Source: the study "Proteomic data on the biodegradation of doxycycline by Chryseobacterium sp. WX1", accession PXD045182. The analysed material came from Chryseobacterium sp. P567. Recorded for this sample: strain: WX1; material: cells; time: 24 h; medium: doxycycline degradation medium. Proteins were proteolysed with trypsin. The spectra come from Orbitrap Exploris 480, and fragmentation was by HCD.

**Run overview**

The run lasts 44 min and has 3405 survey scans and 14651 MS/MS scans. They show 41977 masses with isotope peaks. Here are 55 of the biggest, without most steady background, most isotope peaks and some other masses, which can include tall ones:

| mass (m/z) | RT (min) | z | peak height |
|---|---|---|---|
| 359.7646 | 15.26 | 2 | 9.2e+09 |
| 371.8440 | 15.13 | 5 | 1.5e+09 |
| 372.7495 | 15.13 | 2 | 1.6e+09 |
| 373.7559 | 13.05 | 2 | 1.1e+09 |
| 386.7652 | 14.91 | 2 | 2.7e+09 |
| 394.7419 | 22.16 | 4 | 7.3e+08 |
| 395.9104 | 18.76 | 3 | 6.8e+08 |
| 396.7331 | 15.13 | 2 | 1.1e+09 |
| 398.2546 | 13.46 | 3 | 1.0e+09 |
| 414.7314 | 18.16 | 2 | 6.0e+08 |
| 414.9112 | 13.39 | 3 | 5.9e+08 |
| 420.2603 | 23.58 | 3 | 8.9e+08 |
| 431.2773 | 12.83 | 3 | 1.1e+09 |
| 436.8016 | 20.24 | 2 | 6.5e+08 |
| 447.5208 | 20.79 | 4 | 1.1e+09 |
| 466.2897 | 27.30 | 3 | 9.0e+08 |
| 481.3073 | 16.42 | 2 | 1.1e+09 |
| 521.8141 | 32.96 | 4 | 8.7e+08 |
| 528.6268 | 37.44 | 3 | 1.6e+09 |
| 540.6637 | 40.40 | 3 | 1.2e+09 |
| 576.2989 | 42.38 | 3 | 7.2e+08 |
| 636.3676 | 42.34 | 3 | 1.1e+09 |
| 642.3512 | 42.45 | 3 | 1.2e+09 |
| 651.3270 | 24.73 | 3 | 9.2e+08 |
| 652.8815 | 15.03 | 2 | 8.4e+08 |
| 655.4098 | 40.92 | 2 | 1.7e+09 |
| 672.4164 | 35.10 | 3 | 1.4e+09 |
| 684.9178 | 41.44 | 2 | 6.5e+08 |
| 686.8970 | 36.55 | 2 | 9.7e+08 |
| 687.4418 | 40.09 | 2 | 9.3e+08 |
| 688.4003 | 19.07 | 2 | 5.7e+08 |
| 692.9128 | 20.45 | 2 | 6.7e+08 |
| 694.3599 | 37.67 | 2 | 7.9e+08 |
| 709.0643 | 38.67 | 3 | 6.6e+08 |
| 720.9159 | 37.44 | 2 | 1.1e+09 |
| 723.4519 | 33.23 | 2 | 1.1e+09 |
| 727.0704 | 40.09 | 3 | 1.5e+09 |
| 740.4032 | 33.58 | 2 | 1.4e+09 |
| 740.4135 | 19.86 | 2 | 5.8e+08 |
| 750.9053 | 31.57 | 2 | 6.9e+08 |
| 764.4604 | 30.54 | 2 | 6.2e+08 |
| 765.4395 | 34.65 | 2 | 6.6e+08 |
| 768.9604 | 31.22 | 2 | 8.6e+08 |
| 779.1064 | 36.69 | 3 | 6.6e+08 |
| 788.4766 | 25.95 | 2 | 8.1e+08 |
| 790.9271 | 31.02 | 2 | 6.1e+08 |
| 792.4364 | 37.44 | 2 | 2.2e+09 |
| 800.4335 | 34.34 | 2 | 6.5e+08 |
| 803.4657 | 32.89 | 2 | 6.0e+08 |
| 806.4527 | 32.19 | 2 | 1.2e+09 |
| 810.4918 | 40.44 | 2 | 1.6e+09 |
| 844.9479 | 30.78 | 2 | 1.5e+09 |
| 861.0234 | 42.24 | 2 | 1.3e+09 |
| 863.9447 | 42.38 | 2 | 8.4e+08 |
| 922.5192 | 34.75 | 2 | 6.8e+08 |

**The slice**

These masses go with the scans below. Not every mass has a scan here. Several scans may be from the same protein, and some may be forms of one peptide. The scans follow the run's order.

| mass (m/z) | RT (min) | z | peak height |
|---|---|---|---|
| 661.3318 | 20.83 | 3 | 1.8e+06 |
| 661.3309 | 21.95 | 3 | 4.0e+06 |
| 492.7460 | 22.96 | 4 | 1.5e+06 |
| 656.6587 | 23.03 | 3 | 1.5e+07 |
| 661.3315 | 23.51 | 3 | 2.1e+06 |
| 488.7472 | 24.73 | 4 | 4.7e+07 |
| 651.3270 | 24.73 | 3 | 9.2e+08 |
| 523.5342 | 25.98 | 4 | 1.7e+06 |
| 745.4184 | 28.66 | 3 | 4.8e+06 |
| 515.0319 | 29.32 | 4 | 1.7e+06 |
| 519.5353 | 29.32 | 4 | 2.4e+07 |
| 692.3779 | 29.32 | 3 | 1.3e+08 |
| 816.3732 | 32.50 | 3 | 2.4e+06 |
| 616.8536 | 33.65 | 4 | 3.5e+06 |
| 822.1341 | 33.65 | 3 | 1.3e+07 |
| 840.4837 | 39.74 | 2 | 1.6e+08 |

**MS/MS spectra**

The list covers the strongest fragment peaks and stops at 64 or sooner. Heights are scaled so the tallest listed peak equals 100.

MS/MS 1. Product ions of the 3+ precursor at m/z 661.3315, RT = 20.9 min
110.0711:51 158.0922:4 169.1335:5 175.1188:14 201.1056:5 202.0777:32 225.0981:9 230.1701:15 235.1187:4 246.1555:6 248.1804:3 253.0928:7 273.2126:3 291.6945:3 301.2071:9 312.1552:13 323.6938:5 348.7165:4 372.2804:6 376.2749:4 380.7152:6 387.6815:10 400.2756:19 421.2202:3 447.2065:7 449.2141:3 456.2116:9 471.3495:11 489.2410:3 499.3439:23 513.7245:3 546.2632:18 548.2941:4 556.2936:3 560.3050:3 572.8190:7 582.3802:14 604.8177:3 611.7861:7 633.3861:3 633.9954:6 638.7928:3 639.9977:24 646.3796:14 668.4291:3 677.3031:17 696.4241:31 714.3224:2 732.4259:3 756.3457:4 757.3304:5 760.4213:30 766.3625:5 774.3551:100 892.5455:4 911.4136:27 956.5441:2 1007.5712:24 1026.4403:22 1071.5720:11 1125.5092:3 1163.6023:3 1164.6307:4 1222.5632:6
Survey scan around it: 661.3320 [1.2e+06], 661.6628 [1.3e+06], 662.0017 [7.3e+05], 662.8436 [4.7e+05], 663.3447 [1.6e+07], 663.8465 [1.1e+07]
Assigned peaks: y1 = 175.1188, y5 = 489.2410, y6 = 546.2632, y7 = 677.3031, y8 = 774.3551, y8++ = 387.6815, y9 = 911.4136, y9++ = 456.2116, y10 = 1026.4403, y10++ = 513.7245, y11 = 1125.5092, y12 = 1222.5632, y12++ = 611.7861, b1 = 301.2071, b2 = 400.2756, b3 = 499.3439, b4 = 646.3796, b5 = 760.4213, b7 = 956.5441, b8 = 1071.5720, b9++ = 604.8177, y1-NH3 = 158.0922, y8-H2O = 756.3457, y8-NH3 = 757.3304, y9-H2O++ = 447.2065, b4-CH4SO = 582.3802, b5-CH4SO = 696.4241, b7-CH4SO = 892.5455, b8-CH4SO = 1007.5712, a1 = 273.2126, a2 = 372.2804, a3 = 471.3495, a5 = 732.4259, precursor-CH4SO+++ = 639.9977, DH-CO internal = 225.0981, HP internal = 235.1187, DH internal = 253.0928, PVD internal = 312.1552, PVDH internal = 449.2141, Imm-H = 110.0711, intact tag = 230.1701
Possible identities:
1) [TMT6plex]-AVVM[Oxidation]NPVDHPMGGGE[Methyl]GR	likely, 65%
Source protein: Large ribosomal subunit protein uL2 (rplB, A0A1N7MVM2, Chryseobacterium gambrini), if the peptide is right

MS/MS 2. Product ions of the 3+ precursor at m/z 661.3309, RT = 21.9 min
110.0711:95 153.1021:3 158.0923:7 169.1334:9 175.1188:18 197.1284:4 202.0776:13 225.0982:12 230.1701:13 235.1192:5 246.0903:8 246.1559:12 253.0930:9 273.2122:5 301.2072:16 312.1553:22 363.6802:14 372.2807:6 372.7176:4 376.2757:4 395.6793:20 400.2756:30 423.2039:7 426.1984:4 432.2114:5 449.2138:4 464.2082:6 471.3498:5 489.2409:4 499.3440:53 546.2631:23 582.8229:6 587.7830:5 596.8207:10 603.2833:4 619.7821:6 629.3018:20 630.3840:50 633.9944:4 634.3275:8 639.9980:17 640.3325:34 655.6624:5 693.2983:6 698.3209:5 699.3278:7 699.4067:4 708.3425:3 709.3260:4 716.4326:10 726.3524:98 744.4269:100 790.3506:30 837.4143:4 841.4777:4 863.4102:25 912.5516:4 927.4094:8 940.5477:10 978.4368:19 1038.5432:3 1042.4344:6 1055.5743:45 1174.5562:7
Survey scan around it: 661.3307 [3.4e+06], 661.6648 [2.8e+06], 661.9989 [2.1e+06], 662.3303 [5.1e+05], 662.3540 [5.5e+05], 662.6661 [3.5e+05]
Assigned peaks: y1 = 175.1188, y5 = 489.2409, y6 = 546.2631, y7 = 693.2983, y8 = 790.3506, y8++ = 395.6793, y9 = 927.4094, y9++ = 464.2082, y10 = 1042.4344, y12++ = 619.7821, b1 = 301.2072, b2 = 400.2756, b3 = 499.3440, b4 = 630.3840, b5 = 744.4269, b6 = 841.4777, b7 = 940.5477, b8 = 1055.5743, b9++ = 596.8207, y1-NH3 = 158.0923, y7-CH4SO = 629.3018, y8-CH4SO = 726.3524, y8-CH4SO++ = 363.6802, y9-CH4SO = 863.4102, y9-CH4SO++ = 432.2114, y10-CH4SO = 978.4368, y12-CH4SO = 1174.5562, y12-CH4SO++ = 587.7830, b8-NH3 = 1038.5432, a1 = 273.2122, a2 = 372.2807, a3 = 471.3498, a5 = 716.4326, a7 = 912.5516, precursor-CH4SO+++ = 639.9980, PV-CO internal = 169.1334, PV internal = 197.1284, DH-CO internal = 225.0982, HP internal = 235.1192, MN internal = 246.0903, DH internal = 253.0930, PVD internal = 312.1553, NPVD internal = 426.1984, PVDH internal = 449.2138, Imm-H = 110.0711, intact tag = 230.1701, precursor-CH4SO+++ iso1 = 640.3325
Possible identities:
1) [TMT6plex]-AVVMNPVDHPM[Oxidation]GGGE[Methyl]GR	likely, 65%
Source protein: Large ribosomal subunit protein uL2 (rplB, A0A1N7MVM2, Chryseobacterium gambrini), if the peptide is right

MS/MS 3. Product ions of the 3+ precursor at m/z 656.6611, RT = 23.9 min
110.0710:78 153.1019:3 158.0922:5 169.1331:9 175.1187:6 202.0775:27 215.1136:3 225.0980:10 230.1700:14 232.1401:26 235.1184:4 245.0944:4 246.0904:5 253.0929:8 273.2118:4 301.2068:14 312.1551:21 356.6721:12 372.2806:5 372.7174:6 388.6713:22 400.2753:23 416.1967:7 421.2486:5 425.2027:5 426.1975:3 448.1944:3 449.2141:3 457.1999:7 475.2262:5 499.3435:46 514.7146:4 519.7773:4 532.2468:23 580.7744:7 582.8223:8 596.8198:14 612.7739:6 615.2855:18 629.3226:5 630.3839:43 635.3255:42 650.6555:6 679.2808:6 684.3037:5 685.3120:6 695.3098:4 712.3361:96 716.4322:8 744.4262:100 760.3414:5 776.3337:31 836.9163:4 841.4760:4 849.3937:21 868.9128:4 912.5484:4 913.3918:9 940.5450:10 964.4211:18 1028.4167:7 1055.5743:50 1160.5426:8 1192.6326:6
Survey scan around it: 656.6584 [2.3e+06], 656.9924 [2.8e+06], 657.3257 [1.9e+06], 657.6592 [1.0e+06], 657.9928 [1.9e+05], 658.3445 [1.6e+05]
Assigned peaks: y1 = 175.1187, y2 = 232.1401, y5 = 475.2262, y6 = 532.2468, y7 = 679.2808, y8 = 776.3337, y8++ = 388.6713, y9 = 913.3918, y9++ = 457.1999, y10 = 1028.4167, y10++ = 514.7146, y12++ = 612.7739, b1 = 301.2068, b2 = 400.2753, b3 = 499.3435, b4 = 630.3839, b5 = 744.4262, b6 = 841.4760, b7 = 940.5450, b8 = 1055.5743, b9 = 1192.6326, b9++ = 596.8198, b15++ = 868.9128, y1-NH3 = 158.0922, y2-NH3 = 215.1136, y7-CH4SO = 615.2855, y8-CH4SO = 712.3361, y8-CH4SO++ = 356.6721, y9-CH4SO = 849.3937, y9-CH4SO++ = 425.2027, y9-H2O++ = 448.1944, y10-CH4SO = 964.4211, y12-CH4SO = 1160.5426, y12-CH4SO++ = 580.7744, a1 = 273.2118, a2 = 372.2806, a5 = 716.4322, a7 = 912.5484, precursor-CH4SO+++ = 635.3255, precursor-H2O+++ = 650.6555, DH-CO internal = 225.0980, HP internal = 235.1184, PM[Oxidation] internal = 245.0944, MN internal = 246.0904, DH internal = 253.0929, PVD internal = 312.1551, NPVD internal = 426.1975, PVDH internal = 449.2141, Imm-H = 110.0710, intact tag = 230.1700
Possible identities:
1) [TMT6plex]-AVVMNPVDHPM[Oxidation]GGGEGR	confident, 99%
Source protein: Large ribosomal subunit protein uL2 (rplB, A0A1N7MVM2, Chryseobacterium gambrini)

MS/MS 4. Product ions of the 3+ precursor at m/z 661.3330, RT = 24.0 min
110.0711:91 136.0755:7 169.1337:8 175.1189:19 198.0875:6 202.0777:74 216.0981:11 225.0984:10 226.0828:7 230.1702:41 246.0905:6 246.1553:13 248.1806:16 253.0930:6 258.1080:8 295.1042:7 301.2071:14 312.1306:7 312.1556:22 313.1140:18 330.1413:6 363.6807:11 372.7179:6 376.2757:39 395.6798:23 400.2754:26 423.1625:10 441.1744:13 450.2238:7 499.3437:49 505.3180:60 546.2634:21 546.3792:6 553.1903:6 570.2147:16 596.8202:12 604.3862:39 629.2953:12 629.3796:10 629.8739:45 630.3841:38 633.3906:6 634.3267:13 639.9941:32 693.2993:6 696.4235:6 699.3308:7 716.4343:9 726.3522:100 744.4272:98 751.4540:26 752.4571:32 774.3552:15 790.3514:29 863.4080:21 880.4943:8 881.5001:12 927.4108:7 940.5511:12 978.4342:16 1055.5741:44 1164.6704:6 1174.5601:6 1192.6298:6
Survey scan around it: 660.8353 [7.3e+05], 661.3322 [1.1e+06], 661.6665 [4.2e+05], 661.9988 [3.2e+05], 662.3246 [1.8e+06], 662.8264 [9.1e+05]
Relative to scan 3, this peptide measures about 14.02 Da heavier. The peaks in common include scan 3's b3, b4, b5, b7, b8, b9, b9++ and y1. Shifted by that mass, divided by the ion's charge: that scan's y6 to 546.2634, y7 to 693.2993, y8 to 790.3514, y8++ to 395.6798, y9 to 927.4108.
Assigned peaks: y1 = 175.1189, y6 = 546.2634, y7 = 693.2993, y8 = 790.3514, y8++ = 395.6798, y9 = 927.4108, b1 = 301.2071, b2 = 400.2754, b3 = 499.3437, b4 = 630.3841, b5 = 744.4272, b7 = 940.5511, b8 = 1055.5741, b9 = 1192.6298, b9++ = 596.8202, y7-CH4SO = 629.2953, y8-CH4SO = 726.3522, y8-CH4SO++ = 363.6807, y9-CH4SO = 863.4080, y10-CH4SO = 978.4342, y12-CH4SO = 1174.5601, a5 = 716.4343, precursor-CH4SO+++ = 639.9941, GGE[Methyl] internal = 258.1080, PVD internal = 312.1556, Imm-H = 110.0711, intact tag = 230.1702
Possible identities:
1) [TMT6plex]-AVVMNPVDHPM[Oxidation]GGGE[Methyl]GR	probable, 85%
Source protein: Large ribosomal subunit protein uL2 (rplB, A0A1N7MVM2, Chryseobacterium gambrini)

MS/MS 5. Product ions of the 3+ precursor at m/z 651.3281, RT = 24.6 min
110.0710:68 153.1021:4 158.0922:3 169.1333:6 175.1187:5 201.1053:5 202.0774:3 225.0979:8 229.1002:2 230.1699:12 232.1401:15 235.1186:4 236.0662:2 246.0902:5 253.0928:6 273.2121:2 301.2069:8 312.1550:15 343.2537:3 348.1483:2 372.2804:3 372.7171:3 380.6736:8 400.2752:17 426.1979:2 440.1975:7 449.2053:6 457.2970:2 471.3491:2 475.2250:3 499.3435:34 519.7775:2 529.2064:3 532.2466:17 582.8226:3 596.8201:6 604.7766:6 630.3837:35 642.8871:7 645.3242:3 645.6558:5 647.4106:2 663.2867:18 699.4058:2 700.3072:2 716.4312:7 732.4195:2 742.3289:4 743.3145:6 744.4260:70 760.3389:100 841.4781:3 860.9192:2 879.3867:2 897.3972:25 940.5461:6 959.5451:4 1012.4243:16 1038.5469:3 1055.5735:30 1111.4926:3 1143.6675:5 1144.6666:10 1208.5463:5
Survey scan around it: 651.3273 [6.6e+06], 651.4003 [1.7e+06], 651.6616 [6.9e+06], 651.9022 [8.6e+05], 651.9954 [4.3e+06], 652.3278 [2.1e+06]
Relative to scan 3, the neutral mass is about 16.00 Da lighter. Shared peaks include scan 3's b6, b7, b8, b9++, y1, y2, y5 and y6. Moved by the same mass, divided by the ion's charge: scan 3's b15++ to 860.9192, y7 to 663.2867, y8 to 760.3389, y8++ to 380.6736, y9 to 897.3972.
Assigned peaks: y1 = 175.1187, y2 = 232.1401, y5 = 475.2250, y6 = 532.2466, y7 = 663.2867, y8 = 760.3389, y8++ = 380.6736, y9 = 897.3972, y9++ = 449.2053, y10 = 1012.4243, y11 = 1111.4926, y12 = 1208.5463, y12++ = 604.7766, b1 = 301.2069, b2 = 400.2752, b3 = 499.3435, b4 = 630.3837, b5 = 744.4260, b6 = 841.4781, b7 = 940.5461, b8 = 1055.5735, b9++ = 596.8201, b15++ = 860.9192, y1-NH3 = 158.0922, y8-H2O = 742.3289, y8-NH3 = 743.3145, y9-H2O = 879.3867, y9-H2O++ = 440.1975, b8-NH3 = 1038.5469, a1 = 273.2121, a2 = 372.2804, a3 = 471.3491, a5 = 716.4312, precursor-H2O+++ = 645.3242, precursor-NH3+++ = 645.6558, PM-CO internal = 201.1053, DH-CO internal = 225.0979, PM internal = 229.1002, HP internal = 235.1186, MN internal = 246.0902, DH internal = 253.0928, PVD internal = 312.1550, NPVD internal = 426.1979, PMGGGE internal = 529.2064, Imm-H = 110.0710, intact tag = 230.1699
Possible identities:
1) [TMT6plex]-AVVMNPVDHPMGGGEGR	confident, 99%
Source protein: Large ribosomal subunit protein uL2 (rplB, A0A1N7MVM2, Chryseobacterium gambrini)

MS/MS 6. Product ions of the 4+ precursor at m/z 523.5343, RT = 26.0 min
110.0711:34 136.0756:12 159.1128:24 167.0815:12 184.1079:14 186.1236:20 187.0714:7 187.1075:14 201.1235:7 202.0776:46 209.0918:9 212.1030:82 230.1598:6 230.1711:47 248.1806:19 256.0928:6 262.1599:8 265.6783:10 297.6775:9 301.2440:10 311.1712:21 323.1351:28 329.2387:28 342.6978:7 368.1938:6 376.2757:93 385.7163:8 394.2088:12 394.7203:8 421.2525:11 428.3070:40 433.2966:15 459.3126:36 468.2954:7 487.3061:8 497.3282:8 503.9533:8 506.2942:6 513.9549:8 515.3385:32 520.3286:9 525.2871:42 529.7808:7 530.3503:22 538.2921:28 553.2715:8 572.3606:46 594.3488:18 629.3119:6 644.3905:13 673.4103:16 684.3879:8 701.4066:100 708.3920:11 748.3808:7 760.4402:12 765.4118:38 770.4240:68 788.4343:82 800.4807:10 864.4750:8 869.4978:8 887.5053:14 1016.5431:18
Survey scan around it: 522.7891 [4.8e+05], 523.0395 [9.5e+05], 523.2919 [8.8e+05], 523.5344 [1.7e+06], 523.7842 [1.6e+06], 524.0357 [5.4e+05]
Assigned peaks: y1 = 376.2757, y2++ = 262.1599, y3 = 594.3488, y3++ = 297.6775, y4 = 708.3920, y5 = 765.4118, y6 = 864.4750, y8++ = 538.2921, b1 = 329.2387, b2 = 428.3070, b3 = 515.3385, b4 = 572.3606, b5 = 701.4066, b6 = 788.4343, b7 = 887.5053, b8 = 1016.5431, y2-CH4SO = 459.3126, y2-CH4SO++ = 230.1598, y3-CH4SO = 530.3503, y3-CH4SO++ = 265.6783, y4-CH4SO = 644.3905, y5-NH3 = 748.3808, y6-CH4SO = 800.4807, y8-CH4SO++ = 506.2942, y8-NH3++ = 529.7808, b3-H2O = 497.3282, b6-H2O = 770.4240, b7-H2O = 869.4978, a1 = 301.2440, a5 = 673.4103, a6 = 760.4402, VS-CO internal = 159.1128, PN-CO internal = 184.1079, GE internal = 187.0714, VS internal = 187.1075, PN internal = 212.1030, PNV internal = 311.1712, PNVG internal = 368.1938, PNVGNA internal = 553.2715, intact tag = 230.1711
Possible identities:
1) [TMT6plex]-VVSGESVEPNVGNAM[Oxidation]K[TMT6plex]	confident, 99%
Source protein: Large ribosomal subunit protein uL2 (rplB, A0A1N7MVM2, Chryseobacterium gambrini)

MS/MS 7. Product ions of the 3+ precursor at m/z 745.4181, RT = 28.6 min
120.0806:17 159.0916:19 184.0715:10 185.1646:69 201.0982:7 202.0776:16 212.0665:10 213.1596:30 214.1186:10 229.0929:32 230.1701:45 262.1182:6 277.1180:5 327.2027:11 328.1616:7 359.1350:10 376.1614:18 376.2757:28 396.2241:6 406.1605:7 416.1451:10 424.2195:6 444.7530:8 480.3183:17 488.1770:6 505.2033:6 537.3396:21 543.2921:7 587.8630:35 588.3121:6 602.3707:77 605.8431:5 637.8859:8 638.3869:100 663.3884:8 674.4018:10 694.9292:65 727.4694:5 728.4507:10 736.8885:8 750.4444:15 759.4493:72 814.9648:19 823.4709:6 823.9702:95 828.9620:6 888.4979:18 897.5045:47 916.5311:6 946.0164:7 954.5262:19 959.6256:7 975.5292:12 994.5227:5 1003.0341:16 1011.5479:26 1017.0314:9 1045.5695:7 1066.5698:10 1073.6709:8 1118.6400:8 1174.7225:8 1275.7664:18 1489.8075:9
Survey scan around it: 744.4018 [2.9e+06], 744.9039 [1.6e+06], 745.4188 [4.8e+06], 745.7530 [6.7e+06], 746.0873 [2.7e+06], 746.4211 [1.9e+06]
Assigned peaks: y1 = 376.2757, y3 = 602.3707, y4 = 959.6256, y4++ = 480.3183, y5 = 1073.6709, y5++ = 537.3396, y6 = 1174.7225, y6++ = 587.8630, y7 = 1275.7664, y7++ = 638.3869, y8++ = 694.9292, y9++ = 759.4493, y10++ = 823.9702, y11++ = 897.5045, y12++ = 954.5262, y13++ = 1011.5479, b2 = 213.1596, b3 = 327.2027, b5 = 588.3121, y9-H2O++ = 750.4444, y10-H2O++ = 814.9648, y11-H2O++ = 888.4979, y12-NH3++ = 946.0164, y13-NH3++ = 1003.0341, b4-NH3 = 424.2195, a2 = 185.1646, NN-CO internal = 201.0982, VN internal = 214.1186, NN internal = 229.0929, NF internal = 262.1182, FE internal = 277.1180, VNN internal = 328.1616, NNF internal = 376.1614, FEE internal = 406.1605, NNFE internal = 505.2033, TTNK[TMT6plex] internal = 674.4018, Imm-F = 120.0806, intact tag = 230.1701
Possible identities:
1) IVNNFEEITTNK[TMT6plex]PEK[TMT6plex]	confident, 99%
Source protein: Large ribosomal subunit protein uL2 (rplB, A0A1N7MVM2, Chryseobacterium gambrini)

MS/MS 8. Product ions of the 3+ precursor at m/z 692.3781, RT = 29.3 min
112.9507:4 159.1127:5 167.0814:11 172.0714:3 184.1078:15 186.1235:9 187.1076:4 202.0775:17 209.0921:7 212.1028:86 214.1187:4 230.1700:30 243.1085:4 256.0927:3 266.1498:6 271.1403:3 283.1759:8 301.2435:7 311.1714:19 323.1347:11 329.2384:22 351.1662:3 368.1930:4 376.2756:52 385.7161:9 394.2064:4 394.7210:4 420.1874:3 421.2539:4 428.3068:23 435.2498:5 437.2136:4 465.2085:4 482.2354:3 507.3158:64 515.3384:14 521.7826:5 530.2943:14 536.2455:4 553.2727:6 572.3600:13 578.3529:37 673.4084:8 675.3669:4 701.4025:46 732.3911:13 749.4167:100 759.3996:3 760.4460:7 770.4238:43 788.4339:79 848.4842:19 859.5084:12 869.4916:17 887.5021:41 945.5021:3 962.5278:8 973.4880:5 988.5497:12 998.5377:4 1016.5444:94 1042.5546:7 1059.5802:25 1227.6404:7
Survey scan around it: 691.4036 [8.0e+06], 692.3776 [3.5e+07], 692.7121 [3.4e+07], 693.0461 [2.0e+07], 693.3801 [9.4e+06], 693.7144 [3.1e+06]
Compared with scan 6, this peptide measures about 16.00 Da lighter. Shared peaks include scan 6's b2, b3, b4, b5, b6, b7, b8 and y1. Moved by the same mass, divided by the ion's charge: that scan's y3 to 578.3529, y5 to 749.4167, y6 to 848.4842, y8++ to 530.2943.
Assigned peaks: y1 = 376.2756, y2 = 507.3158, y3 = 578.3529, y5 = 749.4167, y6 = 848.4842, y7 = 962.5278, y8 = 1059.5802, y8++ = 530.2943, b1 = 329.2384, b2 = 428.3068, b3 = 515.3384, b4 = 572.3600, b5 = 701.4025, b6 = 788.4339, b7 = 887.5021, b8 = 1016.5444, b10 = 1227.6404, y4-NH3 = 675.3669, y5-NH3 = 732.3911, y7-NH3 = 945.5021, y8-NH3 = 1042.5546, y8-NH3++ = 521.7826, b6-H2O = 770.4238, b7-H2O = 869.4916, b8-H2O = 998.5377, a1 = 301.2435, a5 = 673.4084, a7 = 859.5084, a8 = 988.5497, VS-CO internal = 159.1127, GN internal = 172.0714, PN-CO internal = 184.1078, NV-CO internal = 186.1235, VS internal = 187.1076, PN internal = 212.1028, NV internal = 214.1187, GNA internal = 243.1085, NVG internal = 271.1403, PNV internal = 311.1714, PNVG internal = 368.1930, PNVGN internal = 482.2354, PNVGNA internal = 553.2727, intact tag = 230.1700
Possible identities:
1) [TMT6plex]-VVSGESVEPNVGNAMK[TMT6plex]	confident, 99%
Source protein: Large ribosomal subunit protein uL2 (rplB, A0A1N7MVM2, Chryseobacterium gambrini)

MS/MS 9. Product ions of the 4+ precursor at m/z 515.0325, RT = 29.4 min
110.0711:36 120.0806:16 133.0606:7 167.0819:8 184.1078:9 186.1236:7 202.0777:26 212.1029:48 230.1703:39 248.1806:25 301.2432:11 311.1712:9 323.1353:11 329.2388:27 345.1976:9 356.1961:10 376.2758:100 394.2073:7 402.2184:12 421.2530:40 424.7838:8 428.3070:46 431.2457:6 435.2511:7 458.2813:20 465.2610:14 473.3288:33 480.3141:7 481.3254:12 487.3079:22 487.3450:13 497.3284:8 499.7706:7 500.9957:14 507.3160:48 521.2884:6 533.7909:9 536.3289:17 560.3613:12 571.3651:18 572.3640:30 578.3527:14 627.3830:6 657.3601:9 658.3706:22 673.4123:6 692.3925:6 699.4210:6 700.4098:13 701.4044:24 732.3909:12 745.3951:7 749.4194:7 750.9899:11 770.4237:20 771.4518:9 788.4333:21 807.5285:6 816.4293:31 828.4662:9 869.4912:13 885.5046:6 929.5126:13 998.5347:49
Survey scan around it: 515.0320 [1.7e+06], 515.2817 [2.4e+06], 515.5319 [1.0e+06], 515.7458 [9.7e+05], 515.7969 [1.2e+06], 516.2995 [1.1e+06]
Assigned peaks: no assignments
Possible identities: none found

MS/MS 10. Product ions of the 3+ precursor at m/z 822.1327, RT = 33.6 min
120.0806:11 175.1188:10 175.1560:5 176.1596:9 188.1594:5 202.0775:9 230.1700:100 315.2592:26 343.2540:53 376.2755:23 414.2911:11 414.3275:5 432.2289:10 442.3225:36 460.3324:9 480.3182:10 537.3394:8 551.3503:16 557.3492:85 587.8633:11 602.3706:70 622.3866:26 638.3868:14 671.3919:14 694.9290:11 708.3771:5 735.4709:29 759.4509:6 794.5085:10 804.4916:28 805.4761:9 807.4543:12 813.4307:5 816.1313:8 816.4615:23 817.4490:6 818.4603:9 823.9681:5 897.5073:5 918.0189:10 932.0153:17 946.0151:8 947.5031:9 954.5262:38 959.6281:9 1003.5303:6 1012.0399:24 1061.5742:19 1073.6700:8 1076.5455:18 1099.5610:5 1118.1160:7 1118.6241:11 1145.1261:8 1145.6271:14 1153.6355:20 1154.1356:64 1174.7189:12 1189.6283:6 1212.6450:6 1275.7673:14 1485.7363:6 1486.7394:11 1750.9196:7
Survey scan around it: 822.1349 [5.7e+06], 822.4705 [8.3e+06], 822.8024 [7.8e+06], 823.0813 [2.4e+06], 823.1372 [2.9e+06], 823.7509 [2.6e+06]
Against scan 7, the neutral mass is about 230.14 Da heavier. Recurring here: scan 7's y6++, y7, y7++, y8++, y9++, y10++, y11++ and y12++. Shifted by that mass: scan 7's b3 to 557.3492, b5 to 818.4603.
Assigned peaks: y1 = 376.2755, y3 = 602.3706, y4 = 959.6281, y4++ = 480.3182, y5 = 1073.6700, y5++ = 537.3394, y6 = 1174.7189, y6++ = 587.8633, y7 = 1275.7673, y7++ = 638.3868, y8++ = 694.9290, y9++ = 759.4509, y10++ = 823.9681, y11++ = 897.5073, y12++ = 954.5262, y13++ = 1012.0399, y14++ = 1061.5742, b1 = 343.2540, b2 = 442.3225, b3 = 557.3492, b4 = 671.3919, b5 = 818.4603, b6 = 947.5031, b7 = 1076.5455, b8 = 1189.6283, b12++ = 932.0153, y12-NH3++ = 946.0151, y13-NH3++ = 1003.5303, a1 = 315.2592, a2 = 414.3275, precursor-H2O+++ = 816.1313, precursor-NH3+++ = 816.4615, Imm-F = 120.0806, intact tag = 230.1700
Possible identities:
1) [TMT6plex]-IVN[Deamidated]NFEEITTNK[TMT6plex]PEK[TMT6plex]	confident, 98%
Source protein: Large ribosomal subunit protein uL2 (rplB, A0A1N7MVM2, Chryseobacterium gambrini)

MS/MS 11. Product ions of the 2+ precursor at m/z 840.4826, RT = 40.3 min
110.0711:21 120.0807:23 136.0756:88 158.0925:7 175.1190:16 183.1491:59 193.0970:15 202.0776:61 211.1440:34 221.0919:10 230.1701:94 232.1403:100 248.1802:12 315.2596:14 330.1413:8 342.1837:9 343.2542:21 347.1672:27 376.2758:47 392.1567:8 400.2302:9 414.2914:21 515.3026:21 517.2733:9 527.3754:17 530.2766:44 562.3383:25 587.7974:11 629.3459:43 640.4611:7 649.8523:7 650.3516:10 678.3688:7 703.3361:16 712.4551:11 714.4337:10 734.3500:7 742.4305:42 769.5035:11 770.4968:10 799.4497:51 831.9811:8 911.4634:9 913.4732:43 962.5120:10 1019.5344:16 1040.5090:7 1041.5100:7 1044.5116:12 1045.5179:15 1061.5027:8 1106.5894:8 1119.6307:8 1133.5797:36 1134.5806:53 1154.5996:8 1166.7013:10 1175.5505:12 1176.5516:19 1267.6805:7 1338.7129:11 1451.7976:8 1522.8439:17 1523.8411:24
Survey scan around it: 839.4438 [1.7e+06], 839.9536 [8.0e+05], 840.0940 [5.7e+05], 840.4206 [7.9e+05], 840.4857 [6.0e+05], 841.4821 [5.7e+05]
Assigned peaks: y1 = 376.2758, y3 = 562.3383, y6 = 911.4634, y7 = 1040.5090, b1 = 343.2542, b2 = 414.2914, b3 = 527.3754, b4 = 640.4611, b5 = 769.5035, a1 = 315.2596, Imm-Y = 136.0756, intact tag = 230.1701, y7 iso1 = 1041.5100
Possible identities:
1) [TMT6plex]-IALLEYADGEK[TMT6plex]	likely, 80%
Source protein: Large ribosomal subunit protein uL2 (rplB, A0A1N7MVM2, Chryseobacterium gambrini), if the peptide is right

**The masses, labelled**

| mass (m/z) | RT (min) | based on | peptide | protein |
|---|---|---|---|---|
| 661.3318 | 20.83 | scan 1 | [TMT6plex]-AVVM[Oxidation]NPVDHPMGGGE[Methyl]GR (uncertain) | rplB, if the peptide is right |
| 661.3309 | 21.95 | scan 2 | [TMT6plex]-AVVMNPVDHPM[Oxidation]GGGE[Methyl]GR (uncertain) | rplB, if the peptide is right |
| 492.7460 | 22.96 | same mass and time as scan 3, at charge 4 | [TMT6plex]-AVVMNPVDHPM[Oxidation]GGGEGR | rplB |
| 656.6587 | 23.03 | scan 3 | [TMT6plex]-AVVMNPVDHPM[Oxidation]GGGEGR | rplB |
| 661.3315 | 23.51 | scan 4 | [TMT6plex]-AVVMNPVDHPM[Oxidation]GGGE[Methyl]GR | rplB |
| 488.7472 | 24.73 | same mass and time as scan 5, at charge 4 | [TMT6plex]-AVVMNPVDHPMGGGEGR | rplB |
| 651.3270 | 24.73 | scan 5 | [TMT6plex]-AVVMNPVDHPMGGGEGR | rplB |
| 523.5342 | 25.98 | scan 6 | [TMT6plex]-VVSGESVEPNVGNAM[Oxidation]K[TMT6plex] | rplB |
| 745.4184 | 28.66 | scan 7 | IVNNFEEITTNK[TMT6plex]PEK[TMT6plex] | rplB |
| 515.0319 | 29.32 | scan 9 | unassigned | - |
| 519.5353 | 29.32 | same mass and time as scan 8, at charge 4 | [TMT6plex]-VVSGESVEPNVGNAMK[TMT6plex] | rplB |
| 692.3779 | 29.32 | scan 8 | [TMT6plex]-VVSGESVEPNVGNAMK[TMT6plex] | rplB |
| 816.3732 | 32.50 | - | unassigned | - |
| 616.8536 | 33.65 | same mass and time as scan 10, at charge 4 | [TMT6plex]-IVN[Deamidated]NFEEITTNK[TMT6plex]PEK[TMT6plex] | rplB |
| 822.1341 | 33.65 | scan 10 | [TMT6plex]-IVN[Deamidated]NFEEITTNK[TMT6plex]PEK[TMT6plex] | rplB |
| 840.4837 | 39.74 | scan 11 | [TMT6plex]-IALLEYADGEK[TMT6plex] (uncertain) | rplB, if the peptide is right |

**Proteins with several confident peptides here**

- Scans 3, 4, 5, 6, 7, 8 and 10: 3 peptides of Large ribosomal subunit protein uL2 (rplB, A0A1N7MVM2, Chryseobacterium gambrini). These scans cover residues 17-31, 116-131 and 222-238 of its 273 residues. Scans 1, 2 and 11 may belong here too.